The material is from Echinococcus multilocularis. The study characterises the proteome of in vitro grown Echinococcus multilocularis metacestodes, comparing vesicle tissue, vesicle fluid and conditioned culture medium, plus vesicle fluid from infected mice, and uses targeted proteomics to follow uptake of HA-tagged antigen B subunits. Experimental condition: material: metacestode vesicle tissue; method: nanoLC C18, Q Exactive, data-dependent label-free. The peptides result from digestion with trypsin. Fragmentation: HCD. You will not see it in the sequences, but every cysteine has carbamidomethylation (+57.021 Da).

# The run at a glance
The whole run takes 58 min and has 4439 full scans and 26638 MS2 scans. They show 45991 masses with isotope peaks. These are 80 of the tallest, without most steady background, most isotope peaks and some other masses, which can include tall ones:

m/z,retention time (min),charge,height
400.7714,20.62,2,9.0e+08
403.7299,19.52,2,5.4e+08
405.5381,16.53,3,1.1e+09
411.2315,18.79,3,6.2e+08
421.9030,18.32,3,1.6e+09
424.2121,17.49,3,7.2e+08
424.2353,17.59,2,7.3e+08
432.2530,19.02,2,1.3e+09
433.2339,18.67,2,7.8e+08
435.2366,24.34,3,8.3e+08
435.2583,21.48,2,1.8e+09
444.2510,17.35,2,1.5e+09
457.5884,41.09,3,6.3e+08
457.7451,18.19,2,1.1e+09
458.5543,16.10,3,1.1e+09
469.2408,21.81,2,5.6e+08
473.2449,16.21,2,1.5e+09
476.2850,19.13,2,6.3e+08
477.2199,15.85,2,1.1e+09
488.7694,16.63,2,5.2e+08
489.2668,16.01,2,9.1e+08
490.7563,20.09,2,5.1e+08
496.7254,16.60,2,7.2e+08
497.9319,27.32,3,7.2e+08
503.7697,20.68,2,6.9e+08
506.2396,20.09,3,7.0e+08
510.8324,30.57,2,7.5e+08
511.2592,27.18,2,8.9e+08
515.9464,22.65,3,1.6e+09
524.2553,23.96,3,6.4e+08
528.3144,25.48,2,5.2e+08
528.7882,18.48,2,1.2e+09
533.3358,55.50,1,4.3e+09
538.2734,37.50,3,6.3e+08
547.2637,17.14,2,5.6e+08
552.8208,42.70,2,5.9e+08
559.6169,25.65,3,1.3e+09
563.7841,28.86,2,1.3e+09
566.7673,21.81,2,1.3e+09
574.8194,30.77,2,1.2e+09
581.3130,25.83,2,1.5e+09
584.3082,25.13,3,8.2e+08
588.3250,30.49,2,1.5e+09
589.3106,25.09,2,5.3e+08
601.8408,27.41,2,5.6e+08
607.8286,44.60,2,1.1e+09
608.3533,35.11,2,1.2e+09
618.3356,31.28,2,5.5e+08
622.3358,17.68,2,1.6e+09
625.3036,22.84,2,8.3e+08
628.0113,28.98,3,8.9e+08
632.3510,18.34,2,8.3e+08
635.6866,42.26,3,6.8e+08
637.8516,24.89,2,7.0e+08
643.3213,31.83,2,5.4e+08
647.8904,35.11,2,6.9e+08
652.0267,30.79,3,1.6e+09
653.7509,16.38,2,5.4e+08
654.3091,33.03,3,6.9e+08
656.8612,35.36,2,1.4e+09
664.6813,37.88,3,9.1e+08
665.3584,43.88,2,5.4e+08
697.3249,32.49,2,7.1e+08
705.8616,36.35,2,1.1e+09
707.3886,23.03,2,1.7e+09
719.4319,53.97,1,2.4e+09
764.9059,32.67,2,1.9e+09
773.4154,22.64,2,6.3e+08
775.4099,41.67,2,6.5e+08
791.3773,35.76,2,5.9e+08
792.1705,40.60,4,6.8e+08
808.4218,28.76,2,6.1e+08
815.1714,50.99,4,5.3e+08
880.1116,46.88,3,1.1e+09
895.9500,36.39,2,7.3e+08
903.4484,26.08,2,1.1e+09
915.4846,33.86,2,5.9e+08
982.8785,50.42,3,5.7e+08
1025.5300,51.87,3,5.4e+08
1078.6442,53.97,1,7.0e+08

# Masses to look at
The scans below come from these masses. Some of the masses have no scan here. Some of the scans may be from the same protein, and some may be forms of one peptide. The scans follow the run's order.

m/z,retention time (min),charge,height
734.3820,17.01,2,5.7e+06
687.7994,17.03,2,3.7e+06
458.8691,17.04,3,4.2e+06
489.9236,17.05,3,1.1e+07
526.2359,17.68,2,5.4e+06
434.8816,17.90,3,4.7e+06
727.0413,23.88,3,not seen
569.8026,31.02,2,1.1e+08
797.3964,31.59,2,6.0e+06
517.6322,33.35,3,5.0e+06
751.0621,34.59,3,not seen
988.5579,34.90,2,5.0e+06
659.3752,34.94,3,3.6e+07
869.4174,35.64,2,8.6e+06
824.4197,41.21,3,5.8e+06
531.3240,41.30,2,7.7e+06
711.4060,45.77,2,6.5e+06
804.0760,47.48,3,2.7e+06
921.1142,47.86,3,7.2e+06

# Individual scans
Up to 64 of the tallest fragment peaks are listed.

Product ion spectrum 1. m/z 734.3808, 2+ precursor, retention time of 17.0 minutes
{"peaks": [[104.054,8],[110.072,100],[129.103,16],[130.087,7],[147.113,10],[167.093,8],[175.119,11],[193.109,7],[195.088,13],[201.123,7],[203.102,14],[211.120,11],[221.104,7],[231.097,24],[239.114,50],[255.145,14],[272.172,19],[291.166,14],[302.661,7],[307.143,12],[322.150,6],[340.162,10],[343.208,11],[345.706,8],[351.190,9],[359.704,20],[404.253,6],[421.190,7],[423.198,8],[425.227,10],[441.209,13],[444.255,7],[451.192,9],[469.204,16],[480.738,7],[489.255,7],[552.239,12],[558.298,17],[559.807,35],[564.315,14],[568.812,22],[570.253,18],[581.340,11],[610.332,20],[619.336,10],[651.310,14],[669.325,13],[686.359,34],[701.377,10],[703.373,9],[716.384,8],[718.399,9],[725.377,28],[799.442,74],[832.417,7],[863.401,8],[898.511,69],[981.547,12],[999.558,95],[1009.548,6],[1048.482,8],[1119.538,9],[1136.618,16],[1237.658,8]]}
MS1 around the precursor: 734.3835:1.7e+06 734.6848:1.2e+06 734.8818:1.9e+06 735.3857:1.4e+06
Identified fragments: 110.072 [immonium H]; 999.558 [y(9)]; 799.442 [y(7)]; 898.511 [y(8)]; 239.114 [internal-TH]; 559.807 [y(10)-H2O²⁺]; 686.359 [y(6)]; 725.377 [parent-H2O²⁺]; 231.097 [b(2)]; 568.812 [y(10)²⁺]; 610.332 [y(11)-H2O²⁺]; 272.172 [y(2)]; 570.253 [b(5)]; 558.298 [y(5)]; 1136.618 [y(10)]; 469.204 [b(4)]; 203.102 [a(2)]; 255.145 [y(2)-NH3]; 651.310 [b(6)-H2O]; 441.209 [a(4)]; 669.325 [b(6)]; 552.239 [b(5)-H2O]; 981.547 [y(9)-H2O]; 343.208 [y(3)]; 211.120 [internal-TH-CO]; 175.119 [y(1)]; 340.162 [internal-THT]; 619.336 [y(11)²⁺]; 451.192 [b(4)-H2O]; 1237.658 [y(11)]; 221.104 [internal-TH-H2O]; 201.123 [internal-TV]; 444.255 [y(4)]; 322.150 [internal-THT-H2O]
Interpretation: TETHTVLQNTAPR (prob. 99%)
Source protein: ATP synthase subunit d, mitochondrial (EmuJ_000707400, A0A068YBG9)

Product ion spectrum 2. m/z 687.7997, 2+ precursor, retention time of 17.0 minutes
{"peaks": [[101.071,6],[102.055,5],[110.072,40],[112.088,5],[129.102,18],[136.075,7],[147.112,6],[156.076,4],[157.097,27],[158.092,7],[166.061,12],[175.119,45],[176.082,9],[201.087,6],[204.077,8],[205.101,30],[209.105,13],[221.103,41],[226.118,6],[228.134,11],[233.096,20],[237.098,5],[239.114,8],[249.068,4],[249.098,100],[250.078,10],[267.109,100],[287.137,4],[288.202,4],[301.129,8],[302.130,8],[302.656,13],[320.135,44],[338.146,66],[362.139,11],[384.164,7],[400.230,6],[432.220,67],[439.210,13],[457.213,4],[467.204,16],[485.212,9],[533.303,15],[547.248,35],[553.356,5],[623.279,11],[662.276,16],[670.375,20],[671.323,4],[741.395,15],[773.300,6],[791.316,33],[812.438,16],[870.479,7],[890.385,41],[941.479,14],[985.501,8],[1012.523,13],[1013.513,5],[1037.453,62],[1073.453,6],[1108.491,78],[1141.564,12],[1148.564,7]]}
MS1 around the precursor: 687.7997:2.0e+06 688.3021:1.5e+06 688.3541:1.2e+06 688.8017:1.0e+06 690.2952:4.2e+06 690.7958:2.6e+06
Identified fragments: 249.098 [b(2)-H2O]; 267.109 [b(2)]; 1108.491 [y(10)]; 432.220 [y(4)]; 338.146 [b(3)]; 1037.453 [y(9)]; 175.119 [y(1)]; 320.135 [b(3)-H2O]; 890.385 [y(8)]; 110.072 [immonium H]; 547.248 [y(5)]; 791.316 [y(7)]; 662.276 [y(6)]; 467.204 [b(4)-H2O]; 209.105 [internal-HA]; 623.279 [y(11)²⁺]; 485.212 [b(4)]; 239.114 [a(2)]; 158.092 [y(1)-NH3]; 201.087 [internal-AE]; 773.300 [y(7)-H2O]; 102.055 [a(1)]; 112.088 [immonium R-NH3]; 287.137 [y(2)-NH3]
Interpretation: EHAFVEDDGAER (prob. 99%)
Source protein: Actin protein 10 (EmuJ_000151250, A0A087VZQ1)

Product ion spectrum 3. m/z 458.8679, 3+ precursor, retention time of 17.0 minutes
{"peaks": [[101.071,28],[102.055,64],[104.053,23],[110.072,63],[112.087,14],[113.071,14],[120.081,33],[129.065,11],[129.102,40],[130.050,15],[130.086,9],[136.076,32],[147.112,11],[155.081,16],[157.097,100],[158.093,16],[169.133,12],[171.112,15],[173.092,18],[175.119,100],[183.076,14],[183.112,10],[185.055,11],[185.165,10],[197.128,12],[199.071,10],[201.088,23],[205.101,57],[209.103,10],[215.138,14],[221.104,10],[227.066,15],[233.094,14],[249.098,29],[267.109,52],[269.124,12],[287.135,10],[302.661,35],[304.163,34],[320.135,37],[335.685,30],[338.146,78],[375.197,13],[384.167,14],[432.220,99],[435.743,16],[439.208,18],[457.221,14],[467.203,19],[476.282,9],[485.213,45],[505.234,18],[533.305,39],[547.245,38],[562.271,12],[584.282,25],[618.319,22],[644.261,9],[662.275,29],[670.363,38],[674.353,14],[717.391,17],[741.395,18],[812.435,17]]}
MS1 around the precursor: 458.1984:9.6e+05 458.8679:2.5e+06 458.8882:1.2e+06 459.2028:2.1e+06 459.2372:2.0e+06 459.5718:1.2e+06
The same neutral mass as scan 2, in a different charge state and at about the same time. Recurring here: that scan's b(2), b(3), b(4), y(1), y(4), y(5) and y(6).
Identified fragments: 175.119 [y(1)]; 432.220 [y(4)]; 338.146 [b(3)]; 102.055 [a(1)]; 110.072 [immonium H]; 267.109 [b(2)]; 485.213 [b(4)]; 547.245 [y(5)]; 320.135 [b(3)-H2O]; 304.163 [y(2)]; 120.081 [immonium F]; 249.098 [b(2)-H2O]; 662.275 [y(6)]; 101.071 [internal-GA-CO]; 584.282 [b(5)]; 201.088 [internal-AE]; 467.203 [b(4)-H2O]; 173.092 [internal-AE-CO]; 158.093 [y(1)-NH3]; 183.076 [internal-AE-H2O]; 112.087 [immonium R-NH3]; 457.221 [a(4)]; 375.197 [y(3)]; 129.065 [internal-GA]; 287.135 [y(2)-NH3]; 209.103 [internal-HA]; 644.261 [y(6)-H2O]
Interpretation: EHAFVEDDGAER (prob. 99%)
Source protein: Actin protein 10 (EmuJ_000151250, A0A087VZQ1)
Probable co-eluting peptide: TMEAEAAHGTVTR/3 at m/z 458.55, with 233.094 [b(2)]; 476.282 [y(4)]; 533.305 [y(5)]; 670.363 [y(6)]; 741.395 [y(7)]; 812.435 [y(8)]

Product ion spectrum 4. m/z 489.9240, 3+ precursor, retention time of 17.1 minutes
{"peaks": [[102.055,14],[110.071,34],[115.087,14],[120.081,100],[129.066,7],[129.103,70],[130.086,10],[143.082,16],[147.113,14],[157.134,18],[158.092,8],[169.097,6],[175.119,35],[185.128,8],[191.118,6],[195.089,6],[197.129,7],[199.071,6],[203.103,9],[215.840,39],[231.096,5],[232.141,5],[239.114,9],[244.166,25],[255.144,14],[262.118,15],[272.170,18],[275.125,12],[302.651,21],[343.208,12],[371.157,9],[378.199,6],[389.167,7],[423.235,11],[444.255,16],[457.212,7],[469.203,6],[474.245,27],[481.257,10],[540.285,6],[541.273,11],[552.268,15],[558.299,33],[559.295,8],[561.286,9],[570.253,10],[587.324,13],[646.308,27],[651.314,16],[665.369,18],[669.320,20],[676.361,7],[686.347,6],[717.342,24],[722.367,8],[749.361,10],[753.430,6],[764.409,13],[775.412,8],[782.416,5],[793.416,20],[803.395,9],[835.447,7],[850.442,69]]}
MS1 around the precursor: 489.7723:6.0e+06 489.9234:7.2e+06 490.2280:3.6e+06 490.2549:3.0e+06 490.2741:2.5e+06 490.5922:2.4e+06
Same neutral mass as scan 1, at another charge and at about the same time. Recurring here: that scan's b(5), b(6), y(1), y(2), y(3), y(4), y(5) and y(6).
Identified fragments: 175.119 [y(1)]; 110.071 [immonium H]; 558.299 [y(5)]; 669.320 [b(6)]; 272.170 [y(2)]; 651.314 [b(6)-H2O]; 444.255 [y(4)]; 102.055 [immonium E]; 255.144 [y(2)-NH3]; 343.208 [y(3)]; 541.273 [y(5)-NH3]; 570.253 [b(5)]; 203.103 [a(2)]; 158.092 [y(1)-NH3]; 540.285 [y(5)-H2O]; 686.347 [y(6)]; 469.203 [b(4)]; 782.416 [b(7)]; 231.096 [b(2)]
Interpretation: TETHTVLQNTAPR (prob. 99%)
Source protein: ATP synthase subunit d, mitochondrial (EmuJ_000707400, A0A068YBG9)
Probable co-eluting peptide: HHNFESEINANR/3 at m/z 489.90, with 275.125 [b(2)]; 389.167 [b(3)]; 474.245 [y(4)]; 587.324 [y(5)]; 803.395 [y(7)]

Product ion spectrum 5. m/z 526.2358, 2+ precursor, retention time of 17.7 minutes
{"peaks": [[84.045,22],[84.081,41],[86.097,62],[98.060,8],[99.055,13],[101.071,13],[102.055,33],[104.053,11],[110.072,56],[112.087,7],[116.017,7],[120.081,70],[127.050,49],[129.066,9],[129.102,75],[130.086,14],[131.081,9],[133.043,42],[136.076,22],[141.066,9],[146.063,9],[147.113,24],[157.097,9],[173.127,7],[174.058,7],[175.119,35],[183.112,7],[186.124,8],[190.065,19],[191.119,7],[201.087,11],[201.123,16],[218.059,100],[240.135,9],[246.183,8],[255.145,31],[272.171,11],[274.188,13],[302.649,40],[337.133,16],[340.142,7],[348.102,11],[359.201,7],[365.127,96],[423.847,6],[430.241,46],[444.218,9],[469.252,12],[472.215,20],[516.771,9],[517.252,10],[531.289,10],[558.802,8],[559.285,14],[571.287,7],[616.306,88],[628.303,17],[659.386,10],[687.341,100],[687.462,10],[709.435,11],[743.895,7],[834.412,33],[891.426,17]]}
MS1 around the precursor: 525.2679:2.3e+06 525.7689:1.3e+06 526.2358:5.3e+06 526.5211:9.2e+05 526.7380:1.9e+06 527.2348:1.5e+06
Identified fragments: 218.059 [b(2)]; 687.341 [y(7)]; 365.127 [b(3)]; 616.306 [y(6)]; 120.081 [immonium F]; 430.241 [y(4)]; 133.043 [a(1)]; 175.119 [y(1)]; 834.412 [y(8)]; 102.055 [immonium E]; 255.145 [y(2)-NH3]; 84.045 [immonium E-H2O]; 190.065 [a(2)]; 891.426 [y(9)]; 337.133 [a(3)]; 559.285 [y(5)]; 101.071 [internal-AG-CO]; 272.171 [y(2)]; 201.087 [internal-EA]; 129.066 [internal-AG]; 359.201 [y(3)]; 112.087 [immonium R-NH3]
Interpretation: CGFAGEASPR (prob. 99%)
Source protein: Actin protein 10 (EmuJ_000151250, A0A087VZQ1)

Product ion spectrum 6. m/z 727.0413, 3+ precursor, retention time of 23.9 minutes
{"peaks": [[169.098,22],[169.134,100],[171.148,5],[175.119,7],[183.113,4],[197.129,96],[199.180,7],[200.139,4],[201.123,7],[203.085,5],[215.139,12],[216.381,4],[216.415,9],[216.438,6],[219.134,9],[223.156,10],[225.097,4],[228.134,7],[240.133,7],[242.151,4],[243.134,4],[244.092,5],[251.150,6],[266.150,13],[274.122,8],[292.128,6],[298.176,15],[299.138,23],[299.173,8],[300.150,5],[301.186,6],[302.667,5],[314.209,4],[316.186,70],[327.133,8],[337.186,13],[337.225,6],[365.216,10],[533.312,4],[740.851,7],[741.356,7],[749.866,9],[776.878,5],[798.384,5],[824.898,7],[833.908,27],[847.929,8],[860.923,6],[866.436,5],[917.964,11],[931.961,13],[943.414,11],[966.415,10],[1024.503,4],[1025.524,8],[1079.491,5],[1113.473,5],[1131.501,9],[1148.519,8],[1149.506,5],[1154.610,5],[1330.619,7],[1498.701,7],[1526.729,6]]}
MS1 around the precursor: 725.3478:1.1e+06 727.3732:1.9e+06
Identified fragments: none made
Interpretation: no reliable match

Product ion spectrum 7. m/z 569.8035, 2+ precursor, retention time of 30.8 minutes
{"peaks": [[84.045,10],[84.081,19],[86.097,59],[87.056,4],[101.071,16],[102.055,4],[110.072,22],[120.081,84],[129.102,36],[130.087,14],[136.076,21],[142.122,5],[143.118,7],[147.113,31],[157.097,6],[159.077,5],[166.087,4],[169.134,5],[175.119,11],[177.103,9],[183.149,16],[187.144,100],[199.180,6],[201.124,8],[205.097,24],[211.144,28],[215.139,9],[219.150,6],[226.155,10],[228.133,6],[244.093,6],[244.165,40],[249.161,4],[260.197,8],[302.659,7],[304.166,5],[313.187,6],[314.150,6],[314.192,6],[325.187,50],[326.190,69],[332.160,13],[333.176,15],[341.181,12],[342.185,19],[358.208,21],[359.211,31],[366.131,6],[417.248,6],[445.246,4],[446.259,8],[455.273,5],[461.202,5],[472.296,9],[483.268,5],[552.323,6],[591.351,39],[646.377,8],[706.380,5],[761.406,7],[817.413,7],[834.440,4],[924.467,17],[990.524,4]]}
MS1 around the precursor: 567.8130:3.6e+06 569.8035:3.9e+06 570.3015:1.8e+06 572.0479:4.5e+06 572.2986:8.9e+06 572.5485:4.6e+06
Identified fragments: 187.144 [a(2)]; 86.097 [immonium L/I]; 129.102 [y(1)-H2O]; 147.113 [y(1)]; 136.076 [immonium Y]; 84.081 [immonium K-NH3]; 924.467 [y(8)]; 333.176 [y(3)]; 130.087 [y(1)-NH3]; 84.045 [immonium E-H2O]; 215.139 [b(2)]; 646.377 [y(6)]; 446.259 [y(4)]; 761.406 [y(7)]; 366.131 [internal-YDS]; 102.055 [immonium E]
Interpretation: TIYDSLIGEK (prob. 95%)
Source protein: Actin protein 10 (EmuJ_000151250, A0A087VZQ1)
Probable co-eluting peptide: FGVQDPSFIK/2 at m/z 569.30, with 205.097 [b(2)]; 260.197 [y(2)]; 304.166 [b(3)]; 591.351 [y(5)]; 706.380 [y(6)]; 834.440 [y(7)]; 990.524 [y(9)]

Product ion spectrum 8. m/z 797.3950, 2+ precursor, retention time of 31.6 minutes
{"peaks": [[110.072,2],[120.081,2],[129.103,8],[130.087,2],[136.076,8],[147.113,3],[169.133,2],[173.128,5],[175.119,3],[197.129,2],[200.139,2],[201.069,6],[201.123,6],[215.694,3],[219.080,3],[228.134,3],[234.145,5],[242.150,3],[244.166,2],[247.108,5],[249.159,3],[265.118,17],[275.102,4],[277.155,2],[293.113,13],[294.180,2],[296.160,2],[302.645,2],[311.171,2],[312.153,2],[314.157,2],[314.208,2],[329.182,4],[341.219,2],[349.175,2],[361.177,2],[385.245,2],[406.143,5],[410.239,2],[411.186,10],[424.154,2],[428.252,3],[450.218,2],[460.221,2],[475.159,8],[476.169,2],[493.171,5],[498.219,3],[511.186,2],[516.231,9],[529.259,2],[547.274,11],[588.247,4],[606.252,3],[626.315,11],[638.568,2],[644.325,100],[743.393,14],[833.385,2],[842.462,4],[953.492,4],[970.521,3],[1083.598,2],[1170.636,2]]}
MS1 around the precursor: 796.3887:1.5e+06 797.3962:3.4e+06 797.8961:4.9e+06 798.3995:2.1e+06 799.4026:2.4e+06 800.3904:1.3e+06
Identified fragments: 644.325 [y(6)]; 265.118 [a(2)]; 743.393 [y(7)]; 293.113 [b(2)]; 547.274 [y(5)]; 626.315 [y(6)-H2O]; 411.186 [internal-PPTD]; 136.076 [immonium Y]; 129.103 [y(1)-H2O]; 201.069 [internal-MS-H2O]; 201.123 [internal-SL]; 173.128 [internal-SL-CO]; 493.171 [b(4)-H2O]; 234.145 [y(2)]; 406.143 [b(3)-H2O]; 953.492 [y(9)-NH3]; 275.102 [b(2)-H2O]; 329.182 [internal-SLQ]; 842.462 [y(8)]; 970.521 [y(9)]; 428.252 [internal-SLQV]; 242.150 [internal-LQ]; 498.219 [internal-PPTDS]; 219.080 [internal-MS]; 147.113 [y(1)]; 228.134 [internal-QV]; 197.129 [internal-VP]; 424.154 [b(3)]; 1170.636 [y(11)]; 169.133 [internal-VP-CO]; 294.180 [internal-VPP]; 450.218 [y(4)]; 460.221 [internal-MSLQ]; 130.087 [y(1)-NH3]; 529.259 [y(5)-H2O]; 341.219 [internal-LQV]; 511.186 [b(4)]; 296.160 [internal-PPT]; 200.139 [internal-QV-CO]; 349.175 [y(3)]; 833.385 [b(7)-H2O]; 1083.598 [y(10)]; 311.171 [internal-SLQ-H2O]
Interpretation: EYMSLQVVPPTDSK (prob. 99%)
Source protein: ATP synthase subunit d, mitochondrial (EmuJ_000707400, A0A068YBG9)

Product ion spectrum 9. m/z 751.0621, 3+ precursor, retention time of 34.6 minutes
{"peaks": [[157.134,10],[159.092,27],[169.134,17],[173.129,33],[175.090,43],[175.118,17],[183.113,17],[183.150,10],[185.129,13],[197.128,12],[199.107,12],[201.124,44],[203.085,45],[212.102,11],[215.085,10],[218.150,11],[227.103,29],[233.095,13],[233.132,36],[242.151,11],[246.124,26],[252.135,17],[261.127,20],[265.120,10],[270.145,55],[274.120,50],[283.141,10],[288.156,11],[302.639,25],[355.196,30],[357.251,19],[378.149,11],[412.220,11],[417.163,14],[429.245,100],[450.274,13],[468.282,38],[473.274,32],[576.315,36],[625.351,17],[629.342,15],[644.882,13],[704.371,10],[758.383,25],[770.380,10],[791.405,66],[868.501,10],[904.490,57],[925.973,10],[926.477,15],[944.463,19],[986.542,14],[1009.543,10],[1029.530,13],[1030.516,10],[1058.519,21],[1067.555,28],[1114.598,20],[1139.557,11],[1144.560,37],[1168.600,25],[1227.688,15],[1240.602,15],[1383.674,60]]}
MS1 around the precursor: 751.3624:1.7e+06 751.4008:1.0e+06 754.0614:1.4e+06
Identified fragments: 1383.674 [y(10)]; 270.145 [b(3)-H2O]; 201.124 [b(2)]; 468.282 [internal-LPEK]; 173.129 [a(2)]; 355.196 [internal-PEK]; 159.092 [immonium W]; 758.383 [y(5)]; 1058.519 [y(7)]; 944.463 [y(6)]; 183.113 [b(2)-H2O]; 926.477 [y(14)²⁺ 13C]; 629.342 [y(4)]; 288.156 [b(3)]; 1139.557 [y(8)-H2O]; 925.973 [y(14)²⁺]; 868.501 [b(8)]
Interpretation: ISSLPEKLPEVNWEYYRK (prob. 90%)
Source protein: ATP synthase subunit d, mitochondrial (EmuJ_000707400, A0A068YBG9)
Probable co-eluting peptide: AMMTYLSQFPNAK/2 at m/z 751.36, with 203.085 [b(2)]; 218.150 [y(2)]; 429.245 [y(4)]; 576.315 [y(5)]; 704.371 [y(6)]; 791.405 [y(7)]; 904.490 [y(8)]; 1067.555 [y(9)]; 1168.600 [y(10)]

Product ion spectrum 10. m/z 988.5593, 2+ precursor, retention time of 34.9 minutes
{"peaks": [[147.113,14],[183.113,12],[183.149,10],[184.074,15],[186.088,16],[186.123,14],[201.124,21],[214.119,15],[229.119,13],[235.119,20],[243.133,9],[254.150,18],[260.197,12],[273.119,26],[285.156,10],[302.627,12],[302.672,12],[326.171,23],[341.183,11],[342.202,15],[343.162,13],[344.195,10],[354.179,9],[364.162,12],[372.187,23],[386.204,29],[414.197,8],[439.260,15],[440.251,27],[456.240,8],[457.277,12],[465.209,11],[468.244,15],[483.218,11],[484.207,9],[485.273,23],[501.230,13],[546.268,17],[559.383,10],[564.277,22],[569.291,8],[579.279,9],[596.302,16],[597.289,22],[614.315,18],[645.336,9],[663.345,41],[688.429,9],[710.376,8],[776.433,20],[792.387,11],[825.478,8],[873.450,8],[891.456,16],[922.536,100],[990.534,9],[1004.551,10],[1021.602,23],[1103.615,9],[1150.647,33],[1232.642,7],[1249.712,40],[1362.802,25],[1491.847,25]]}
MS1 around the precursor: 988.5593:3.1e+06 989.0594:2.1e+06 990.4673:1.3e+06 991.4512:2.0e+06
Identified fragments: 922.536 [y(8)]; 663.345 [internal-PHETVV]; 1249.712 [y(11)]; 1150.647 [y(10)]; 386.204 [b(4)]; 273.119 [internal-SAN]; 1491.847 [y(13)]; 1362.802 [y(12)]; 1021.602 [y(9)]; 326.171 [internal-EVP]; 485.273 [b(5)]; 372.187 [internal-SANV]; 564.277 [internal-PHETV]; 597.289 [b(6)-NH3]; 201.124 [b(2)]; 235.119 [internal-PH]; 614.315 [b(6)]; 254.150 [b(3)-H2O]; 186.088 [internal-AN]; 596.302 [b(6)-H2O]; 468.244 [b(5)-NH3]; 342.202 [internal-VEI]; 214.119 [internal-NV]; 186.123 [internal-NV-CO]; 147.113 [y(1)]; 343.162 [internal-NVE]; 229.119 [internal-VE]; 457.277 [a(5)]; 364.162 [internal-PHE]; 260.197 [y(2)]; 183.113 [b(2)-H2O]; 465.209 [internal-PHET]; 559.383 [y(5)]; 285.156 [internal-ANV]; 688.429 [y(6)]; 243.133 [internal-EI]; 710.376 [b(7)-NH3]; 414.197 [internal-ANVE]; 825.478 [y(7)]
Interpretation: LSANVEIVEVPHETVVLK (prob. 99%)
Source protein: Selenide, water dikinase (EmuJ_001082900, A0A068YEX5)

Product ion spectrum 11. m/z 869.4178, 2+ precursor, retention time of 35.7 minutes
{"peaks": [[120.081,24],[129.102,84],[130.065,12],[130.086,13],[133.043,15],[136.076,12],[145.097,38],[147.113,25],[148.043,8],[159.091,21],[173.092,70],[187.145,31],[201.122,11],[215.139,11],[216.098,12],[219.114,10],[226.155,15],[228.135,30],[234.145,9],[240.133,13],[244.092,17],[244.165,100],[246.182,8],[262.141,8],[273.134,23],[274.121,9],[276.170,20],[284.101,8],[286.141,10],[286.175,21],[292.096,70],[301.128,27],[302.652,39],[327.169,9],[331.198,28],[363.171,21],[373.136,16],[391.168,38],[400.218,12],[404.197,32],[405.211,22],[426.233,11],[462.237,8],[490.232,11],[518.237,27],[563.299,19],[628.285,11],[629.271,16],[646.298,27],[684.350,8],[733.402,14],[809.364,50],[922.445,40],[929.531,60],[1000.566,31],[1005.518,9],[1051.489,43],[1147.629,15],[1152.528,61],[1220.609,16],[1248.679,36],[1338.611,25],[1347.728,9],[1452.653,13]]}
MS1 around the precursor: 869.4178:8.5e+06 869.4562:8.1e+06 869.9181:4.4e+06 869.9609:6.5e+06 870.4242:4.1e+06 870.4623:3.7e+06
Identified fragments: 244.165 [y(2)]; 129.102 [y(1)-H2O]; 173.092 [b(2)]; 1152.528 [y(9)]; 809.364 [y(6)]; 1051.489 [y(8)]; 922.445 [y(7)]; 145.097 [a(2)]; 404.197 [y(3)]; 228.135 [internal-IN]; 518.237 [y(4)]; 301.128 [internal-NW]; 646.298 [y(5)]; 147.113 [y(1)]; 1338.611 [y(10)]; 273.134 [internal-NW-CO]; 405.211 [internal-LYQ]; 159.091 [immonium W]; 286.175 [b(3)]; 629.271 [y(5)-NH3]; 1220.609 [b(10)]; 133.043 [immonium C(cam)]; 226.155 [y(2)-H2O]; 1452.653 [y(11)]; 130.086 [y(1)-NH3]; 136.076 [immonium Y]; 400.218 [b(4)]
Interpretation: TAINWTELYQNCPK (prob. 99%)
Source protein: ATP synthase subunit d, mitochondrial (EmuJ_000707400, A0A068YBG9)
Probable co-eluting peptide: SGM[Oxidation]VVTFAPVGISTEVK/2 at m/z 869.46, with 246.182 [y(2)]; 292.096 [b(3)]; 391.168 [b(4)]; 490.232 [b(5)]; 929.531 [y(9)]; 1000.566 [y(10)]; 1147.629 [y(11)]; 1248.679 [y(12)]

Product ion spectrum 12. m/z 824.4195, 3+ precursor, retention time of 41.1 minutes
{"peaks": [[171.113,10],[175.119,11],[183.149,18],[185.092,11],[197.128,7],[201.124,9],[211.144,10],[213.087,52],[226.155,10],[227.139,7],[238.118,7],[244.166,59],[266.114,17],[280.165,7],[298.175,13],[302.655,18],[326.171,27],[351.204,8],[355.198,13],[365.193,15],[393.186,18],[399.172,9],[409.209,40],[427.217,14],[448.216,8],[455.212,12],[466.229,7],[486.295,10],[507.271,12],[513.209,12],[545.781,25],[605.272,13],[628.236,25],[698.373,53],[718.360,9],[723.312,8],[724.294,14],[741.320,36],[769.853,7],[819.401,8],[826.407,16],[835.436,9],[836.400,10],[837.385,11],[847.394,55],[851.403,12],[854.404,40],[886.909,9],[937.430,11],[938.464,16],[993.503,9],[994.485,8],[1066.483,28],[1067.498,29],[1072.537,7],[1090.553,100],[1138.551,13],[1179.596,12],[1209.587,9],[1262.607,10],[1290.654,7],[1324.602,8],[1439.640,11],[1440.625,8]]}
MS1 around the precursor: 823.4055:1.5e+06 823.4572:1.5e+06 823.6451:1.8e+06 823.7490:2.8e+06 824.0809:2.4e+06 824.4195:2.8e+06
Identified fragments: 1090.553 [y(10)]; 244.166 [y(2)]; 698.373 [y(6)]; 213.087 [internal-PD]; 854.404 [b(7)]; 741.320 [b(6)]; 1066.483 [b(9)]; 326.171 [b(3)]; 628.236 [internal-PDWND]; 545.781 [y(10)²⁺]; 183.149 [a(2)]; 393.186 [internal-PSAH]; 826.407 [a(7)]; 427.217 [internal-PDIT]; 724.294 [b(6)-NH3]; 298.175 [a(3)]; 605.272 [internal-PSAHPD]; 355.198 [y(3)-H2O]; 513.209 [internal-PDWN]; 455.212 [internal-PDLE]; 837.385 [b(7)-NH3]; 185.092 [internal-PS]; 1262.607 [b(11)-H2O]; 836.400 [b(7)-H2O]; 226.155 [y(2)-H2O]; 211.144 [b(2)]; 486.295 [y(4)]; 993.503 [y(9)]; 835.436 [y(7)]; 201.124 [internal-TV]; 723.312 [b(6)-H2O]; 1072.537 [y(19)²⁺]; 227.139 [y(2)-NH3]; 197.128 [internal-VP]
Interpretation: LPDWNDIPDITVPSAHPDLEPK picked at isotope +2 (prob. 98%)
Source protein: Actin protein 10 (EmuJ_000151250, A0A087VZQ1)

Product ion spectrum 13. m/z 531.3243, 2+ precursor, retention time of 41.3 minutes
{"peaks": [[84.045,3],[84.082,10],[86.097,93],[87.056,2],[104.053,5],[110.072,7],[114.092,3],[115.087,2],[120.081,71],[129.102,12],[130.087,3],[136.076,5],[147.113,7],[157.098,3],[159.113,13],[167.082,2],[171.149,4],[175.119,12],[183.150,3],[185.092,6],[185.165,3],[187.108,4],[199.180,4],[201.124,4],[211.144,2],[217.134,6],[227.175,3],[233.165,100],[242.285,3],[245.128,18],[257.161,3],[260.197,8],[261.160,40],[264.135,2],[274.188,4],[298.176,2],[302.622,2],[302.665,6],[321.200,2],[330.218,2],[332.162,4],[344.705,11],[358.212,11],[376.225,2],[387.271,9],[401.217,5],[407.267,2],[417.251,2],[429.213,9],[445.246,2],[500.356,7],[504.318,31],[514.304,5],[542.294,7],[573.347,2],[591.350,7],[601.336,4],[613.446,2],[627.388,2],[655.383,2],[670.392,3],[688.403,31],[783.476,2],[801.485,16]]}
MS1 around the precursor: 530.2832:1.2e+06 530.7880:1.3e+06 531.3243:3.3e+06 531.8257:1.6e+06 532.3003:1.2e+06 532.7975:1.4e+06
Identified fragments: 233.165 [a(2)]; 86.097 [immonium L/I]; 120.081 [immonium F]; 261.160 [b(2)]; 688.403 [y(6)]; 504.318 [y(4)]; 245.128 [internal-PF]; 801.485 [y(7)]; 129.102 [y(1)-H2O]; 344.705 [y(6)²⁺]; 358.212 [internal-PFI]; 84.082 [immonium K-NH3]; 429.213 [internal-PSPF]; 260.197 [y(2)]; 542.294 [internal-PSPFI]; 147.113 [y(1)]; 591.350 [y(5)]; 217.134 [internal-PF-CO]; 185.092 [internal-PS]; 199.180 [internal-IL-CO]; 332.162 [internal-SPF]; 183.150 [internal-LP-CO]; 227.175 [internal-IL]; 670.392 [y(6)-H2O]; 157.098 [internal-PS-CO]; 130.087 [y(1)-NH3]; 627.388 [a(6)]; 211.144 [internal-LP]; 655.383 [b(6)]; 445.246 [internal-SPFI]; 407.267 [y(3)]; 783.476 [y(7)-H2O]; 298.176 [internal-LPS]; 167.082 [internal-PS-H2O]
Interpretation: FILPSPFIK (prob. 99%)
Source protein: Actin protein 10 (EmuJ_000151250, A0A087VZQ1)

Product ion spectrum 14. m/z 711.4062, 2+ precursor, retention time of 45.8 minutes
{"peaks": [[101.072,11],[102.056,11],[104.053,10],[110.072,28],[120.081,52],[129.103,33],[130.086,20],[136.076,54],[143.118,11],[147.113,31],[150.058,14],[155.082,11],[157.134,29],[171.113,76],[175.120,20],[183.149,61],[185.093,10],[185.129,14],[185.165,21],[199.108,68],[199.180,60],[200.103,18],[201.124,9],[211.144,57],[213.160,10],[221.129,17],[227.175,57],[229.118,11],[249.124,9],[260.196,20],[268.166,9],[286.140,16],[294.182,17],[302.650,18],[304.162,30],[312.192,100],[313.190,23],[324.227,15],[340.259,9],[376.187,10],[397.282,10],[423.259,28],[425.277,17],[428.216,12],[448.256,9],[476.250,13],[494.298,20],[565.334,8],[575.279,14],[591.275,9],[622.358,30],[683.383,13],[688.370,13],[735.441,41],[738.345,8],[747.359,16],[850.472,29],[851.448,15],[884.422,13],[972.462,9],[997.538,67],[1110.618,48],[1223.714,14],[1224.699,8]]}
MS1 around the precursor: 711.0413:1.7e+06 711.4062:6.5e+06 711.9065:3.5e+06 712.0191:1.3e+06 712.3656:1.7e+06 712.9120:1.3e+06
Identified fragments: 312.192 [b(3)]; 171.113 [a(2)]; 199.108 [b(2)]; 997.538 [y(9)]; 183.149 [internal-PI-CO]; 199.180 [internal-II-CO]; 211.144 [internal-PI]; 227.175 [internal-II]; 136.076 [immonium Y]; 120.081 [immonium F]; 1110.618 [y(10)]; 735.441 [y(7)]; 129.103 [y(1)-H2O]; 147.113 [y(1)]; 622.358 [y(6)]; 850.472 [y(8)]; 423.259 [y(3)]; 494.298 [y(4)]; 130.086 [y(1)-NH3]; 260.196 [y(2)]; 200.103 [internal-GAA]; 425.277 [b(4)]; 294.182 [b(3)-H2O]; 286.140 [internal-DLG]; 324.227 [internal-PII]; 1223.714 [y(11)]; 229.118 [internal-DL]; 376.187 [internal-IFD]; 397.282 [a(4)]; 201.124 [internal-DL-CO]; 565.334 [y(5)]
Interpretation: TPIIFDLGAAYLK (prob. 99%)
Source protein: Actin protein 10 (EmuJ_000151250, A0A087VZQ1)

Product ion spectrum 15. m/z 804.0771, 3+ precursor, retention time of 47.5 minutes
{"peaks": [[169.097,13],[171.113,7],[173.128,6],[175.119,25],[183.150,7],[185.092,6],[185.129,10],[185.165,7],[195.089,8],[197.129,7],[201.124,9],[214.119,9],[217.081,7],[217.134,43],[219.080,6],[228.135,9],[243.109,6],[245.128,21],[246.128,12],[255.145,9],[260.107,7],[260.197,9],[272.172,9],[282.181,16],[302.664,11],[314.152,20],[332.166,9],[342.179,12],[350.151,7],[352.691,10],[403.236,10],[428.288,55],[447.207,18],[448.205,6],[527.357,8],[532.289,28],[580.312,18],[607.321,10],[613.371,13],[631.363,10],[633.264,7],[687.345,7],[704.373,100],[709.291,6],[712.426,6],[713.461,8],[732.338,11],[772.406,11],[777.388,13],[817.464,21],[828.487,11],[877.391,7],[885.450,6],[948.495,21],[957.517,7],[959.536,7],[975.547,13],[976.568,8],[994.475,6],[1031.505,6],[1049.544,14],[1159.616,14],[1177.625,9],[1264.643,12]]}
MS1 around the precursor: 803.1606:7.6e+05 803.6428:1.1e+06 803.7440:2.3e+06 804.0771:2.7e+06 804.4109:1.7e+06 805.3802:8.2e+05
Identified fragments: 704.373 [y(6)]; 532.289 [y(4)-H2O]; 175.119 [y(1)]; 817.464 [y(7)]; 948.495 [y(8)]; 314.152 [b(3)-H2O]; 1049.544 [y(9)]; 342.179 [internal-VQN]; 1264.643 [y(12)]; 772.406 [b(7)]; 352.691 [y(6)²⁺]; 403.236 [y(3)]; 607.321 [y(5)]; 332.166 [b(3)]; 228.135 [internal-IGG]; 687.345 [y(6)-NH3]; 219.080 [b(2)]; 1031.505 [b(9)]
Interpretation: MSLVQNVVCIGGTTMLPGFVER picked at isotope +2 (prob. 99%)
Source protein: Actin protein 10 (EmuJ_000151250, A0A087VZQ1)

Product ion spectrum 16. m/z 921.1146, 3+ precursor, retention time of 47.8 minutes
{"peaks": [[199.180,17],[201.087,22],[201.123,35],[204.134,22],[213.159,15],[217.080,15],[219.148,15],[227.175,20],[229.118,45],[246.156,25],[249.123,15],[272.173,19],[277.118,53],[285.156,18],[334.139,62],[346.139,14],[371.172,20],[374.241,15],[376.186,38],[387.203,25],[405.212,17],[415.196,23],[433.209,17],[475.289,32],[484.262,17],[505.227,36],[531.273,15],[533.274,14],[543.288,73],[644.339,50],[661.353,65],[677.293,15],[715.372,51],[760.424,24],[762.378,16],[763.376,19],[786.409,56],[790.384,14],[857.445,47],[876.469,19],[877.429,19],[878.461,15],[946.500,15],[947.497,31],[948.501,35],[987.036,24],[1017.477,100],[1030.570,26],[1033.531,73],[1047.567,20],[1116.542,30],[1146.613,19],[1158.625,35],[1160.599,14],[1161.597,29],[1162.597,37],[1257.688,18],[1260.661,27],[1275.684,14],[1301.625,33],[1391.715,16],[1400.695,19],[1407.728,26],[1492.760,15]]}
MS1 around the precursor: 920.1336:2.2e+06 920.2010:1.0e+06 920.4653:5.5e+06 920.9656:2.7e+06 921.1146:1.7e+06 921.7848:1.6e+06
Identified fragments: 1017.477 [y(10)]; 543.288 [y(5)]; 786.409 [y(8)]; 715.372 [y(7)]; 644.339 [y(6)]; 857.445 [y(9)]; 229.118 [b(2)]; 376.186 [b(3)]; 505.227 [b(4)]; 201.123 [a(2)]; 1301.625 [y(13)]; 1116.542 [y(11)]; 246.156 [y(2)]; 387.203 [internal-SWI]; 371.172 [internal-PSW]; 1400.695 [y(14)]; 285.156 [internal-VGQ]
Interpretation: DLFEVDGTPSWIVGQVCAAATPAEAR picked at isotope +1 (prob. 99%)
Source protein: Selenide, water dikinase (EmuJ_001082900, A0A068YEX5)

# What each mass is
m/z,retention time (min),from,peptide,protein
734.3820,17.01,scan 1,TETHTVLQNTAPR,"ATP synthase subunit d, mitochondrial (A0A068YBG9)"
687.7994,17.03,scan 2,EHAFVEDDGAER,Actin protein 10 (A0A087VZQ1)
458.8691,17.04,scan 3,EHAFVEDDGAER,Actin protein 10 (A0A087VZQ1)
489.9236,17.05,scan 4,TETHTVLQNTAPR,"ATP synthase subunit d, mitochondrial (A0A068YBG9)"
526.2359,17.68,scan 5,CGFAGEASPR,Actin protein 10 (A0A087VZQ1)
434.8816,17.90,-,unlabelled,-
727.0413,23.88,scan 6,unlabelled,-
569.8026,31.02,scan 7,TIYDSLIGEK,Actin protein 10 (A0A087VZQ1)
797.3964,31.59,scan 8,EYMSLQVVPPTDSK,"ATP synthase subunit d, mitochondrial (A0A068YBG9)"
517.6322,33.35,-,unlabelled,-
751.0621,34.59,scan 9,ISSLPEKLPEVNWEYYRK,"ATP synthase subunit d, mitochondrial (A0A068YBG9)"
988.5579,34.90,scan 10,LSANVEIVEVPHETVVLK,"Selenide, water dikinase (A0A068YEX5)"
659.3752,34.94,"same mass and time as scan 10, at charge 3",LSANVEIVEVPHETVVLK,"Selenide, water dikinase (A0A068YEX5)"
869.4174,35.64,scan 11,TAINWTELYQNCPK,"ATP synthase subunit d, mitochondrial (A0A068YBG9)"
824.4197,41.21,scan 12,LPDWNDIPDITVPSAHPDLEPK picked at isotope +2,Actin protein 10 (A0A087VZQ1)
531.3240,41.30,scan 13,FILPSPFIK,Actin protein 10 (A0A087VZQ1)
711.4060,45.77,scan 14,TPIIFDLGAAYLK,Actin protein 10 (A0A087VZQ1)
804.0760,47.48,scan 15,MSLVQNVVCIGGTTMLPGFVER picked at isotope +2,Actin protein 10 (A0A087VZQ1)
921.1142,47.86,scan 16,DLFEVDGTPSWIVGQVCAAATPAEAR picked at isotope +1,"Selenide, water dikinase (A0A068YEX5)"

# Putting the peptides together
- Scans 1, 4, 8, 9 and 11: 4 peptides of ATP synthase subunit d, mitochondrial (EmuJ_000707400, A0A068YBG9). These scans cover residues 9-22, 42-59, 73-86 and 158-170 of its 176 residues.
- Scans 2, 3, 5, 7, 12, 13, 14 and 15: 7 peptides of Actin protein 10 (EmuJ_000151250, A0A087VZQ1). These scans cover residues 2-43, 168-179, 298-319 and 385-406 of its 409 residues.
- Scans 10 and 16: 2 peptides of Selenide, water dikinase (EmuJ_001082900, A0A068YEX5). These scans cover residues 305-330 and 334-351 of its 351 residues.